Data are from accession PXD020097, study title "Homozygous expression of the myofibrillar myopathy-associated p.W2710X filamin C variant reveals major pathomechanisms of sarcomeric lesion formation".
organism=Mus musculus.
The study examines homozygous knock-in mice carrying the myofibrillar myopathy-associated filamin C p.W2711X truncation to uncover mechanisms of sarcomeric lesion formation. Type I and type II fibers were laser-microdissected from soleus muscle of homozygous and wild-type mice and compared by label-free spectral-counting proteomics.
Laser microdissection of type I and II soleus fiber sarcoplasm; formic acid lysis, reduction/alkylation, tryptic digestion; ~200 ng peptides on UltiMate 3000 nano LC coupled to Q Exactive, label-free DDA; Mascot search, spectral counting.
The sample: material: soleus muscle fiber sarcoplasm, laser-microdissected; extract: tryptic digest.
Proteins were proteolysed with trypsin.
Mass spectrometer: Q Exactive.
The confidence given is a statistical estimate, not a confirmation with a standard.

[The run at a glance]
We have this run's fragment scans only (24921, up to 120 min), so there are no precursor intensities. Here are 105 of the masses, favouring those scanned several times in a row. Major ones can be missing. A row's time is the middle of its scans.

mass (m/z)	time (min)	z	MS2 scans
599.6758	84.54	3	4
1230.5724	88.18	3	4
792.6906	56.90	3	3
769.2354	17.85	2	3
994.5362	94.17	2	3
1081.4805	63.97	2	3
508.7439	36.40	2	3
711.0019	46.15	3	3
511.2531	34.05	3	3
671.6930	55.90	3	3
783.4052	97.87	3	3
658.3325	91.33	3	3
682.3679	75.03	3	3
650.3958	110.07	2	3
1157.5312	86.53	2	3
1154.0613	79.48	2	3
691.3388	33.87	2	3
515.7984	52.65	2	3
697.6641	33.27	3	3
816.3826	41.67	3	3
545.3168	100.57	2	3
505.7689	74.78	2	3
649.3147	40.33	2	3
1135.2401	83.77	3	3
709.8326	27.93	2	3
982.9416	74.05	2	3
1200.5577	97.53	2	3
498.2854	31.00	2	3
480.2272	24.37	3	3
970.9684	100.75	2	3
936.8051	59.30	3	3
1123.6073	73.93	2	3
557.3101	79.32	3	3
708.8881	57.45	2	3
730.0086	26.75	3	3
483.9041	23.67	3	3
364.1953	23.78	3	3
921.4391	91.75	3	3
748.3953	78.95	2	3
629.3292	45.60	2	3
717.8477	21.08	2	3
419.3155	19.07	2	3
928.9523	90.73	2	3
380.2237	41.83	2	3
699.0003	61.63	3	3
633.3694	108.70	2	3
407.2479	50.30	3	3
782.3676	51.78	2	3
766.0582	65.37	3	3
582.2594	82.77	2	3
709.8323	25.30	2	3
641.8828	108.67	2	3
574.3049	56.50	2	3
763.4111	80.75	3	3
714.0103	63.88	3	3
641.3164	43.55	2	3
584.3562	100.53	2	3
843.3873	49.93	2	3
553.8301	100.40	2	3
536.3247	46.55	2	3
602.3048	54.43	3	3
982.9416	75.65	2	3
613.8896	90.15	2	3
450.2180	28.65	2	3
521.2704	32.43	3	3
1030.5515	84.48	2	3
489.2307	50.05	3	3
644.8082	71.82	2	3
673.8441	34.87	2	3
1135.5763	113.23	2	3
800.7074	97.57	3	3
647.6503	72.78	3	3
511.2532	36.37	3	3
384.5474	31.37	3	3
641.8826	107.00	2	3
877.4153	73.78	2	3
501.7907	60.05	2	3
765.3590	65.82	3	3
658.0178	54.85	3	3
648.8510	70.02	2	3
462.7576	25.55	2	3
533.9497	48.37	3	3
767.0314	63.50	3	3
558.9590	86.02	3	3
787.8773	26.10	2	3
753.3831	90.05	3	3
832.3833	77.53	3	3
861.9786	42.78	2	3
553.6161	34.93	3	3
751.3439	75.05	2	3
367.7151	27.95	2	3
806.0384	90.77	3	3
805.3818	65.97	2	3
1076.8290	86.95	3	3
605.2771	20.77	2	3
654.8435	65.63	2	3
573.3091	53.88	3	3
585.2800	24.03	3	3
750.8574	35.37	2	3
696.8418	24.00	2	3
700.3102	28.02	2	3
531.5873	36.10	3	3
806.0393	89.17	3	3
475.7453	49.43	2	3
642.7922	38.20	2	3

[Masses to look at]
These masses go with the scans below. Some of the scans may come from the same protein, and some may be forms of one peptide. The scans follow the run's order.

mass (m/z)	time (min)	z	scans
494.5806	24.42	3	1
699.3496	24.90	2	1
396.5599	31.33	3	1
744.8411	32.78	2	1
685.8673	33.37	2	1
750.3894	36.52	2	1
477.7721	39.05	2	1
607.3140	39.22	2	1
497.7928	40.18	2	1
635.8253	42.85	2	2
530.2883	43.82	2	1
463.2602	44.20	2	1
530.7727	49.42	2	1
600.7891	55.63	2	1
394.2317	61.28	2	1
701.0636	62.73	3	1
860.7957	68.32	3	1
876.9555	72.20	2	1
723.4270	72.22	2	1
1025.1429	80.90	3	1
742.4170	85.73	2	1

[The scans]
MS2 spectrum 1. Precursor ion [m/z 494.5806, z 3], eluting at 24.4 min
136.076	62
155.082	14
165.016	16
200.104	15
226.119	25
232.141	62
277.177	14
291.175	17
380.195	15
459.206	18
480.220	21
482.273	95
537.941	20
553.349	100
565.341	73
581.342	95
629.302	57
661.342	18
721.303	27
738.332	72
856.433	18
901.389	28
Putative peptide: unassigned

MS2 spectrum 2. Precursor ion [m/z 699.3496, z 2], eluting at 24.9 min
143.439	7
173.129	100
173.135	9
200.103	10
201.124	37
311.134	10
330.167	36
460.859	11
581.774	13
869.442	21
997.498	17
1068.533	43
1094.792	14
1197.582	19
Putative peptide: SLEAQADK[+57.0215]YSTK
Conf.: 0.20
Competing matches: SLEAQAD[+57.0215]KYSTK - 0.15; something else - 0.65
The doubt is over which residue is modified.
Annotation for the leading candidate: 173.13 is a2, 200.10 is internal AQ, 201.12 is b2, 330.17 is b3, 869.44 is y7, 997.50 is y8, 1068.53 is y9, 1197.58 is y10

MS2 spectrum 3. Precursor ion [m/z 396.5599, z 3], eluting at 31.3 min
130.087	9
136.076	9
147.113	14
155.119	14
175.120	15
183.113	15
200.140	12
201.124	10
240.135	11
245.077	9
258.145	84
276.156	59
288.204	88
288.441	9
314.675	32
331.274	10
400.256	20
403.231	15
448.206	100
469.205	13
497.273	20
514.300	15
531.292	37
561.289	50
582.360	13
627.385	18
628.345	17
Putative peptide: KATVNLLGDEK
Conf.: 0.99
Annotation: 130.09 is y1-NH3, 147.11 is y1, 183.11 is b2-NH3, 200.14 is b2, 201.12 is internal TV, 245.08 is internal DE, 258.15 is y2-H2O, 276.16 is y2, 400.26 is b4, 448.21 is y4, 497.27 is b5-NH3, 514.30 is b5, 561.29 is y5, 627.39 is b6

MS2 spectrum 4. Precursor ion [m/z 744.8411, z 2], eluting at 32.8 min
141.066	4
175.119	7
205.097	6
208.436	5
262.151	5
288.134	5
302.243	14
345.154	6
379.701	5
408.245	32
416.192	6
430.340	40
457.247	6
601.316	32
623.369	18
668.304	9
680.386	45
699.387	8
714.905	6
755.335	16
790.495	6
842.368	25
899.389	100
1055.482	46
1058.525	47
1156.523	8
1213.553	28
Putative peptide: AGFGTK[+27.9949]GSSSSMTSR
Conf.: 0.90
Annotation: 175.12 is y1, 205.10 is internal GF, 262.15 is y2, 416.19 is b5-H2O, 668.30 is y6, 755.34 is y7, 842.37 is y8, 899.39 is y9, 1055.48 is y10, 1156.52 is y11, 1213.55 is y12

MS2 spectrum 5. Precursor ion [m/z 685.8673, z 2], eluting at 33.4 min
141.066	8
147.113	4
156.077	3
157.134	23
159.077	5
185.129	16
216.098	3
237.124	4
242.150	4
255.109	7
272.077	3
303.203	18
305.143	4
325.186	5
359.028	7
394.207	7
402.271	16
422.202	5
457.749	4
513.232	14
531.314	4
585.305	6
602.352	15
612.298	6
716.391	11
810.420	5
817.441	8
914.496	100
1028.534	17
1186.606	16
Putative peptide: ALGTNPTNAEVK[+27.9949]K
Conf.: 0.90
Annotation: 141.07 is internal GT-H2O, 147.11 is y1, 157.13 is a2, 159.08 is internal GT, 185.13 is b2, 216.10 is internal TN, 242.15 is b3, 303.20 is y2, 325.19 is b4-H2O, 402.27 is y3, 457.75 is y8^2, 513.23 is internal PTNAE, 531.31 is y4, 602.35 is y5, 612.30 is internal PTNAEV, 716.39 is y6, 817.44 is y7, 914.50 is y8, 1028.53 is y9, 1186.61 is y11

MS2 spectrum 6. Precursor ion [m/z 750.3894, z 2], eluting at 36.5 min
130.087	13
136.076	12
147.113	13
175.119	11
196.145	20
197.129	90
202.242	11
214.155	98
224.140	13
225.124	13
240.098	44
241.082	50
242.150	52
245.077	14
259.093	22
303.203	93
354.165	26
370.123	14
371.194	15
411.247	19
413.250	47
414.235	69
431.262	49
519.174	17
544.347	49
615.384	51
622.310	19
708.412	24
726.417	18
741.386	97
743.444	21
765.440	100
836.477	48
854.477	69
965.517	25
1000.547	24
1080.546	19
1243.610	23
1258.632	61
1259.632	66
Putative peptide: QLEEEQQALQK[+27.9949]K
Conf.: 0.90
Annotation: 130.09 is y1-NH3, 147.11 is y1, 214.16 is a2, 224.14 is b2-H2O, 225.12 is b2-NH3, 241.08 is internal EE-H2O, 242.15 is b2, 259.09 is internal EE, 303.20 is y2, 354.17 is b3-NH3, 371.19 is b3, 413.25 is y3-H2O, 414.24 is y3-NH3, 431.26 is y3, 544.35 is y4, 615.38 is y5, 726.42 is y6-NH3, 741.39 is precursor-H2O^2, 743.44 is y6, 854.48 is y7-NH3, 1000.55 is y8, 1258.63 is y10, 1259.63 is y10 M+1

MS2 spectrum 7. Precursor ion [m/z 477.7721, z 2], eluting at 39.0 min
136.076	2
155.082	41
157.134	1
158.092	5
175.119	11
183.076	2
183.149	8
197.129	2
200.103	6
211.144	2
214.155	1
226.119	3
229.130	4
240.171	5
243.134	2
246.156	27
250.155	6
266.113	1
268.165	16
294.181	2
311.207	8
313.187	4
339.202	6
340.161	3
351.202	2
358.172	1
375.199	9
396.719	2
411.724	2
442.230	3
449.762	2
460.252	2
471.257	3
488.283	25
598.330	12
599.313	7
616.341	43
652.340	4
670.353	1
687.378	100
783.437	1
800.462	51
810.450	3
Putative peptide: GPLAQIEAR
Conf.: 0.99
Annotation: 155.08 is b2, 158.09 is y1-NH3, 175.12 is y1, 183.15 is internal PL-CO, 200.10 is internal AQ, 211.14 is internal PL, 229.13 is y2-NH3, 240.17 is a3, 243.13 is internal IE, 246.16 is y2, 250.16 is b3-H2O, 268.17 is b3, 311.21 is a4, 313.19 is internal LAQ, 339.20 is b4, 358.17 is y3-NH3, 375.20 is y3, 442.23 is internal AQIE, 471.26 is y4-NH3, 488.28 is y4, 598.33 is y5-H2O, 599.31 is y5-NH3, 616.34 is y5, 670.35 is y6-NH3, 687.38 is y6, 783.44 is y7-NH3, 800.46 is y7

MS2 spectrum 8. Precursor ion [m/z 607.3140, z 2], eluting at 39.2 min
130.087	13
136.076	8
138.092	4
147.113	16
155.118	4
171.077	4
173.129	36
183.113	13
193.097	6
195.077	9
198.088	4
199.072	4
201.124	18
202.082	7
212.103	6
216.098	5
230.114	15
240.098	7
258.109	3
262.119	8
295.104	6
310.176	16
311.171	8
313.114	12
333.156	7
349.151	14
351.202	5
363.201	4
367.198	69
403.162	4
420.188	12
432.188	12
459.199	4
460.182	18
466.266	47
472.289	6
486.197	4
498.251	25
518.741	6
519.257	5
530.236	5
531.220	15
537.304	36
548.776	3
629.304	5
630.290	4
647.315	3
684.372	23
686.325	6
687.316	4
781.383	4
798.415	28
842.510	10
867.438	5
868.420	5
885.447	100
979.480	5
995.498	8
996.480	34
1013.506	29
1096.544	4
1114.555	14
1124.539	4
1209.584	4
Putative peptide: VTQSNFAVGYK
Conf.: 0.99
Annotation: 130.09 is y1-NH3, 136.08 is Y immonium, 147.11 is y1, 173.13 is a2, 183.11 is b2-H2O, 198.09 is internal QS-H2O, 201.12 is b2, 202.08 is internal SN, 212.10 is internal TQ-H2O, 216.10 is internal QS, 230.11 is internal TQ, 262.12 is internal NF, 310.18 is y2, 311.17 is b3-H2O, 333.16 is internal NFA, 349.15 is internal SNF, 367.20 is y3, 420.19 is internal SNFA, 466.27 is y4, 498.25 is y9-H2O^2, 537.30 is y5, 548.78 is y10-H2O^2, 684.37 is y6, 781.38 is y7-NH3, 798.42 is y7, 867.44 is y8-H2O, 868.42 is y8-NH3, 885.45 is y8, 995.50 is y9-H2O, 996.48 is y9-NH3, 1013.51 is y9, 1096.54 is y10-H2O, 1114.56 is y10

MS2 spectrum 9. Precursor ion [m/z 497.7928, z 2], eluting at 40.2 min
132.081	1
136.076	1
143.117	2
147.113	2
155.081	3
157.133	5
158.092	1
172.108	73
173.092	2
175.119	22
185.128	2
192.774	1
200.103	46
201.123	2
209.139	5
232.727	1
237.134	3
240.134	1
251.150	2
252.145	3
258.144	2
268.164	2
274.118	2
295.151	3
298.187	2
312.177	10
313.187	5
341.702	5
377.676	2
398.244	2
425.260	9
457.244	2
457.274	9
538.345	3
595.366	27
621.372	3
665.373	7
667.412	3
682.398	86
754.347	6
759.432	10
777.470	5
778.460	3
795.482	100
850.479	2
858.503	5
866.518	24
Putative peptide: [+57.0215]-AALSGLLHR
Conf.: 0.80
Competing matches: something else - 0.20
Annotation: 157.13 is internal AL-CO, 158.09 is y1-NH3, 172.11 is a2, 175.12 is y1, 185.13 is internal AL, 200.10 is b2, 201.12 is internal LS, 240.13 is internal LSG-H2O, 251.15 is internal LH, 258.14 is internal LSG, 295.15 is y2-NH3, 298.19 is y5^2, 312.18 is y2, 313.19 is b3, 341.70 is y6^2, 398.24 is y7^2, 425.26 is y3, 457.24 is b5, 538.35 is y4, 595.37 is y5, 665.37 is y6-NH3, 682.40 is y6, 777.47 is y7-H2O, 778.46 is y7-NH3, 795.48 is y7, 866.52 is y8

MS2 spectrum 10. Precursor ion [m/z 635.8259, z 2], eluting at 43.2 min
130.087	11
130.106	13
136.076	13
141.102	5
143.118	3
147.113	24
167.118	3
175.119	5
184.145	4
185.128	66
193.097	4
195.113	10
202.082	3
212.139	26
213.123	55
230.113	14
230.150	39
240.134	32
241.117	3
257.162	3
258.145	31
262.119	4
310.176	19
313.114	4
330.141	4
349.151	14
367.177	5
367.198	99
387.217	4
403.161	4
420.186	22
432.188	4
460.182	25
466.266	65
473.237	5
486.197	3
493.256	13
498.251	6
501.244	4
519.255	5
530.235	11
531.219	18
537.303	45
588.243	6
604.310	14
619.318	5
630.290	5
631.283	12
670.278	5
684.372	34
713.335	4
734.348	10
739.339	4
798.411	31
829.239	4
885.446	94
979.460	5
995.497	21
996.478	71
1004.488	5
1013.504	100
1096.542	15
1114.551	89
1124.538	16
Against scan 8, this peptide measures about 57.02 Da heavier. Shared peaks include scan 8's y3, y4, y5, y6, y7, y8, y9 and y10. Moved by the same mass: that scan's b2 to 258.15.
Putative peptide: [+57.0215]-VTQSNFAVGYK
Conf.: 0.85
Competing matches: something else - 0.15
Annotation: 130.09 is y1-NH3, 136.08 is Y immonium, 147.11 is y1, 202.08 is internal SN, 230.11 is internal TQ, 230.15 is a2, 240.13 is b2-H2O, 258.15 is b2, 262.12 is internal NF, 310.18 is y2, 330.14 is internal QSN, 349.15 is internal SNF, 367.20 is y3, 420.19 is internal SNFA, 466.27 is y4, 473.24 is b4, 498.25 is y9-H2O^2, 537.30 is y5, 684.37 is y6, 734.35 is b6, 798.41 is y7, 885.45 is y8, 995.50 is y9-H2O, 996.48 is y9-NH3, 1013.50 is y9, 1096.54 is y10-H2O, 1114.55 is y10, 1124.54 is b10

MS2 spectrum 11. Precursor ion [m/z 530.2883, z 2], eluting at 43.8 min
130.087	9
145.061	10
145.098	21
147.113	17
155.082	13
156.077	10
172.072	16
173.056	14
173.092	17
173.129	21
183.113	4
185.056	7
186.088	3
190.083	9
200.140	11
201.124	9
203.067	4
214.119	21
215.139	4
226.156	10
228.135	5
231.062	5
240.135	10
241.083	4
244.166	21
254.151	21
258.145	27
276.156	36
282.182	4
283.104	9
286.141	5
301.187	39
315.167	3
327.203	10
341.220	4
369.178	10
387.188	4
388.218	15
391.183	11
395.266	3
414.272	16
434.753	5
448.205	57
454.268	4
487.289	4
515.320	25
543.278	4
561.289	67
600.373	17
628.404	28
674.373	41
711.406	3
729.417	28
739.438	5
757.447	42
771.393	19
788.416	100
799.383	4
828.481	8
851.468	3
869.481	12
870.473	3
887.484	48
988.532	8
Against scan 3, this peptide measures about 128.10 Da lighter. The peaks in common include that scan's y1, y2, y4 and y5.
Putative peptide: ATVNLLGDEK
Conf.: 0.99
Annotation: 130.09 is y1-NH3, 145.06 is internal GD-CO, 145.10 is a2, 147.11 is y1, 155.08 is b2-H2O, 173.06 is internal GD, 173.09 is b2, 173.13 is internal TV-CO, 183.11 is internal TV-H2O, 200.14 is internal NL-CO, 201.12 is internal TV, 214.12 is internal VN, 228.14 is internal NL, 244.17 is a3, 254.15 is b3-H2O, 258.15 is y2-H2O, 276.16 is y2, 286.14 is internal LGD, 315.17 is internal TVN, 327.20 is internal VNL, 341.22 is internal NLL, 369.18 is b4-NH3, 391.18 is y3, 448.21 is y4, 543.28 is y5-H2O, 561.29 is y5, 674.37 is y6, 771.39 is y7-NH3, 788.42 is y7, 869.48 is y8-H2O, 887.48 is y8, 988.53 is y9
Probable second peptide in the scan: DDVELVSGPK, charge 2, m/z 529.77; its peaks: 231.06 is b2, 301.19 is y3, 388.22 is y4, 487.29 is y5, 600.37 is y6, 729.42 is y7, 828.48 is y8

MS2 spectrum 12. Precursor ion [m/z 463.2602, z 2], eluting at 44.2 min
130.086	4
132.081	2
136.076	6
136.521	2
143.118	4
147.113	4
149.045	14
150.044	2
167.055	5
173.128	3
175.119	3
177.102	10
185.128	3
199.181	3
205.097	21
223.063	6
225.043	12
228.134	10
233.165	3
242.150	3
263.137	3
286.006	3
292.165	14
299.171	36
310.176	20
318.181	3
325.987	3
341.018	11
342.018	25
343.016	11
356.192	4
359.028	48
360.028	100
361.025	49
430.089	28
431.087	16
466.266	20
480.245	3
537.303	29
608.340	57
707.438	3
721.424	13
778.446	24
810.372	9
Putative peptide: FGIAAK[+27.9949]YK
Conf.: 0.90
Annotation: 130.09 is y1-NH3, 136.08 is Y immonium, 147.11 is y1, 177.10 is a2, 205.10 is b2, 242.15 is internal GIA, 292.17 is y2-H2O, 299.17 is internal AAK[+27.9949], 310.18 is y2, 318.18 is b3, 466.27 is y3, 537.30 is y4, 608.34 is y5, 721.42 is y6, 778.45 is y7

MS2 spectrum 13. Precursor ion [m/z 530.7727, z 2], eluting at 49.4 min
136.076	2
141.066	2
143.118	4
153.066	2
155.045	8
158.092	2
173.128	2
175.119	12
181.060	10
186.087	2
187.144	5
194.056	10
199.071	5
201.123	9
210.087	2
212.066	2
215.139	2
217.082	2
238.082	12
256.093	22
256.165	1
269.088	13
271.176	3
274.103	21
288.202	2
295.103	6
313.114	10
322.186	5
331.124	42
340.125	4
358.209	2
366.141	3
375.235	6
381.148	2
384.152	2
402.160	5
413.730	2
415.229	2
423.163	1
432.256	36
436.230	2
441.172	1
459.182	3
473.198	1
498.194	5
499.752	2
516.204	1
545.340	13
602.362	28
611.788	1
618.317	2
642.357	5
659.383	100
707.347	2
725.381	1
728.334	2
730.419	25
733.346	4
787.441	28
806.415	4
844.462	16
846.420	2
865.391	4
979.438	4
Putative peptide: [+27.9949]-TSGGAGGLGSLR
Conf.: 0.85
Competing matches: something else - 0.15
Annotation: 158.09 is y1-NH3, 173.13 is internal SL-CO, 175.12 is y1, 186.09 is internal GGA, 199.07 is b2-H2O, 201.12 is internal SL, 217.08 is b2, 256.09 is b3-H2O, 271.18 is y2-NH3, 274.10 is b3, 288.20 is y2, 313.11 is b4-H2O, 331.12 is b4, 358.21 is y3-NH3, 375.24 is y3, 384.15 is b5-H2O, 402.16 is b5, 413.73 is y10-H2O^2, 415.23 is y4-NH3, 432.26 is y4, 441.17 is b6-H2O, 459.18 is b6, 498.19 is b7-H2O, 516.20 is b7, 545.34 is y5, 602.36 is y6, 642.36 is y7-NH3, 659.38 is y7, 730.42 is y8, 787.44 is y9, 844.46 is y10

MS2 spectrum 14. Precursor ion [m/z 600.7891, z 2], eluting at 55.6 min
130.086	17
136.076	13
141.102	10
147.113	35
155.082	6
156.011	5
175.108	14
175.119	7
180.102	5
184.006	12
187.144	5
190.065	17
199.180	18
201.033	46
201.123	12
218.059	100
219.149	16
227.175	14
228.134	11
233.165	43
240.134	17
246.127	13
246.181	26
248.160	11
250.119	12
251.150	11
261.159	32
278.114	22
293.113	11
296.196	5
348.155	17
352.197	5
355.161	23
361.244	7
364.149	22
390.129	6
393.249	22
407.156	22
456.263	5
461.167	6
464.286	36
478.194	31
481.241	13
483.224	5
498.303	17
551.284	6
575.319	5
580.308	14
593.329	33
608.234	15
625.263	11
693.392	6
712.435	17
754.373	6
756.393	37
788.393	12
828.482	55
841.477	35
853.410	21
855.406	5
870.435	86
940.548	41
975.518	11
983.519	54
Putative peptide: GC[+57.0215]INYEAFVK
Conf.: 0.99
Annotation: 130.09 is y1-NH3, 136.08 is Y immonium, 147.11 is y1, 190.07 is a2, 218.06 is b2, 246.18 is y2, 348.16 is internal EAF, 364.15 is internal YEA, 393.25 is y3, 407.16 is internal NYE, 464.29 is y4, 478.19 is internal NYEA, 575.32 is y5-H2O, 593.33 is y5, 756.39 is y6, 853.41 is y7-NH3, 870.44 is y7, 983.52 is y8

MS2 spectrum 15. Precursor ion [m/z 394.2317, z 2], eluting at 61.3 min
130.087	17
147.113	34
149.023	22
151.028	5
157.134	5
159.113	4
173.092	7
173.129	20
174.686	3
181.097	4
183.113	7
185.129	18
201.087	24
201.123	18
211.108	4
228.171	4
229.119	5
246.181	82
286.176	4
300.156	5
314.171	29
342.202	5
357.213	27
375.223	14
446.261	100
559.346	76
Putative peptide: EVLAIDK
Conf.: 0.20
Competing matches: EVIALDK - 0.20; something else - 0.60
Leucine and isoleucine cannot be told apart here.
Annotation for the leading candidate: 130.09 is y1-NH3, 147.11 is y1, 157.13 is internal LA-CO, 185.13 is internal LA, 201.12 is a2, 211.11 is b2-H2O, 229.12 is b2, 300.16 is internal AID, 342.20 is b3, 357.21 is y3-H2O, 375.22 is y3, 446.26 is y4, 559.35 is y5

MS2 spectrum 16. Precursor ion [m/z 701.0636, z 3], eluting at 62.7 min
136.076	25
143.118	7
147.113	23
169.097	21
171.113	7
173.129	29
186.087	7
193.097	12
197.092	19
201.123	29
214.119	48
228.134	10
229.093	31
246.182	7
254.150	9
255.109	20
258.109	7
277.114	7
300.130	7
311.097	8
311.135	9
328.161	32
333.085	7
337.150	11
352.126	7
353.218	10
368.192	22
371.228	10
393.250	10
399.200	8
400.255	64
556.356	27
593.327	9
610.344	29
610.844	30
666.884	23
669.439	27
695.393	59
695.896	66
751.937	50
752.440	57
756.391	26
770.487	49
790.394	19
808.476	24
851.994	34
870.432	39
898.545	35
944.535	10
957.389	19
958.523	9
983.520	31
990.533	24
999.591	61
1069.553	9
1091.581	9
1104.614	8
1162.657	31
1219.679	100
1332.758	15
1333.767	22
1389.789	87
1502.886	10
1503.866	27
Putative peptide: VNNASLIGLGYTQTLRPGVK
Conf.: 0.99
Annotation: 136.08 is Y immonium, 143.12 is internal IG-CO, 147.11 is y1, 171.11 is internal IG, 173.13 is internal SL-CO, 186.09 is internal NA, 197.09 is b2-NH3, 201.12 is internal SL, 214.12 is b2, 228.13 is internal GLG, 229.09 is internal NN, 246.18 is y2, 254.15 is internal PGV, 300.13 is internal NNA, 311.14 is b3-NH3, 328.16 is b3, 371.23 is internal SLIG, 399.20 is b4, 400.26 is y4, 556.36 is y5, 610.34 is y11^2, 610.84 is y11^2 M+1, 666.88 is y12^2, 669.44 is y6, 695.39 is y13^2, 695.90 is y13^2 M+1, 751.94 is y14^2, 752.44 is y14^2 M+1, 770.49 is y7, 808.48 is y15^2, 851.99 is y16^2, 898.55 is y8, 944.54 is y18^2, 999.59 is y9, 1162.66 is y10, 1219.68 is y11, 1332.76 is y12, 1333.77 is y12 M+1, 1389.79 is y13

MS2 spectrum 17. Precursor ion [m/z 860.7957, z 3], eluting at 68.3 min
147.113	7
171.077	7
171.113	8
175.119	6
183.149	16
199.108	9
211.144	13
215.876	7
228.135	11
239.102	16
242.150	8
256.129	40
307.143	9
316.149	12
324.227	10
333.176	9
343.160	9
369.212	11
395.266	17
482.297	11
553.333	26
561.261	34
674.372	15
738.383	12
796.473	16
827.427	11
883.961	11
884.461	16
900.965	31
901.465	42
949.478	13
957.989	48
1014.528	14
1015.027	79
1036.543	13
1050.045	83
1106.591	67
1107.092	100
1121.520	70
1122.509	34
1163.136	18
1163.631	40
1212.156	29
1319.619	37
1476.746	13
Putative peptide: no confident match

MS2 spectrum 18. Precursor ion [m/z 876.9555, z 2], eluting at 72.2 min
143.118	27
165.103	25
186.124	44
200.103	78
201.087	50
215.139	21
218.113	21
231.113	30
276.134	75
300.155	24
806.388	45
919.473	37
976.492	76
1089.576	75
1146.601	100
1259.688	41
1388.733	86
Putative peptide: NVNAGGHK[+27.9949]LGLGLEFQA
Conf.: 0.75
Competing matches: [+27.9949]-NVNAGGHKLGLGLEFQA - 0.10
The doubt is over which residue is modified.
Annotation for the leading candidate: 186.12 is a2, 200.10 is y2-H2O, 201.09 is y2-NH3, 218.11 is y2, 276.13 is internal FQ, 300.16 is internal GLE, 806.39 is b8, 919.47 is b9, 976.49 is b10, 1089.58 is b11, 1146.60 is b12, 1259.69 is b13, 1388.73 is b14

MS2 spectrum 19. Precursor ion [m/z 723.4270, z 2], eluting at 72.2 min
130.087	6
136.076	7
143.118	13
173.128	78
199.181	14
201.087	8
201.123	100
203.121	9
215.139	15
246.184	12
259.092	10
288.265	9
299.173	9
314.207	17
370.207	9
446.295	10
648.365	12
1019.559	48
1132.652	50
Putative peptide: TVIIEETITTVVK
Conf.: 0.90
Annotation: 130.09 is y1-NH3, 173.13 is a2, 201.12 is b2, 215.14 is internal TI, 246.18 is y2, 259.09 is internal EE, 314.21 is b3, 446.30 is y4, 1019.56 is y9, 1132.65 is y10

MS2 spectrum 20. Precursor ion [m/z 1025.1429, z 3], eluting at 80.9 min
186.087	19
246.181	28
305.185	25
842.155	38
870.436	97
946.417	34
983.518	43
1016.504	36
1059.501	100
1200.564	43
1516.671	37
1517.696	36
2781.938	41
Against scan 14, this peptide measures about 1872.84 Da heavier. The peaks in common include scan 14's y2, y7 and y8.
Putative peptide: MKEEEVEALLAGQEDSNGC[+57.0215]INYEAFVK
Conf.: 0.90
Annotation: 186.09 is internal GQ, 246.18 is y2, 870.44 is y7, 946.42 is b8, 983.52 is y8, 1059.50 is b9, 1200.56 is y10, 1516.67 is y13

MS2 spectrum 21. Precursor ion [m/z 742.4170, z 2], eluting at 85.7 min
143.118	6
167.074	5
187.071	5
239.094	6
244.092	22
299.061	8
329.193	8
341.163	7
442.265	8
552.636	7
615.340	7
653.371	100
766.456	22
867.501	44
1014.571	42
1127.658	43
Putative peptide: GEGILFTLPGGIPGR
Conf.: 0.99
Annotation: 187.07 is b2, 244.09 is b3, 329.19 is y3, 653.37 is y7, 766.46 is y8, 867.50 is y9, 1014.57 is y10, 1127.66 is y11

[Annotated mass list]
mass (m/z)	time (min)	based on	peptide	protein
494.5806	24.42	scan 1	no label	-
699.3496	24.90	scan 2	SLEAQADK[+57.0215]YSTK (only a guess)	Tpm2, if the peptide is right
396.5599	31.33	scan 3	KATVNLLGDEK	Reep5
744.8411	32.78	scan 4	AGFGTK[+27.9949]GSSSSMTSR	Des
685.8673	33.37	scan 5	ALGTNPTNAEVK[+27.9949]K	Myl1
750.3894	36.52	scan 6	QLEEEQQALQK[+27.9949]K	Tpm2
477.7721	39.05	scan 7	GPLAQIEAR	Hhatl
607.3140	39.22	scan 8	VTQSNFAVGYK	Vdac1
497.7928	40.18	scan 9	[+57.0215]-AALSGLLHR (uncertain)	Hadhb, if the peptide is right
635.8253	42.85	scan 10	[+57.0215]-VTQSNFAVGYK	Vdac1
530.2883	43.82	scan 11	ATVNLLGDEK	Reep5
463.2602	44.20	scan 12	FGIAAK[+27.9949]YK	Vdac3
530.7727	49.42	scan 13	[+27.9949]-TSGGAGGLGSLR	Des
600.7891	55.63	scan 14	GC[+57.0215]INYEAFVK	Myl1 (or a close relative)
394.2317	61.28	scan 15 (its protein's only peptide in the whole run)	EVLAIDK (only a guess)	Tbc1d8b (or a close relative), if the peptide is right (rests on one peptide)
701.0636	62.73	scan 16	VNNASLIGLGYTQTLRPGVK	Vdac3
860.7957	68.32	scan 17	no label	-
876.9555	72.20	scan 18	NVNAGGHK[+27.9949]LGLGLEFQA (site uncertain)	Vdac1
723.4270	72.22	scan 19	TVIIEETITTVVK	Obscn
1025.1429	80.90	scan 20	MKEEEVEALLAGQEDSNGC[+57.0215]INYEAFVK	Myl1
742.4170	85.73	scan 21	GEGILFTLPGGIPGR	Obscn

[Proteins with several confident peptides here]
- Scans 3 and 11: 2 peptides of Receptor expression-enhancing protein (Reep5, G3X8R0). These scans cover residues 176-186 of its 189 residues.
- Scans 4 and 13: 2 peptides of Desmin (Des, P31001). These scans cover residues 38-52 and 59-70 of its 469 residues.
- Scans 5, 14 and 20: 3 peptides of Myosin light chain 1/3, skeletal muscle isoform (Myl1, P05977). These scans cover residues 75-87 and 157-183 of its 188 residues. 1 of the peptides could also come from a close relative.
- Scans 8, 10 and 18: 2 peptides of Non-selective voltage-gated ion channel VDAC1 (Vdac1, Q60932). These scans cover residues 177-187 and 280-296 of its 296 residues.
- Scans 12 and 16: 2 peptides of Non-selective voltage-gated ion channel VDAC3 (Vdac3, Q60931). These scans cover residues 219-226 and 237-256 of its 283 residues.
- Scans 19 and 21: 2 peptides of non-specific serine/threonine protein kinase (Obscn, E9QQ96). These scans cover residues 7114-7126 and 7232-7246 of its 7496 residues.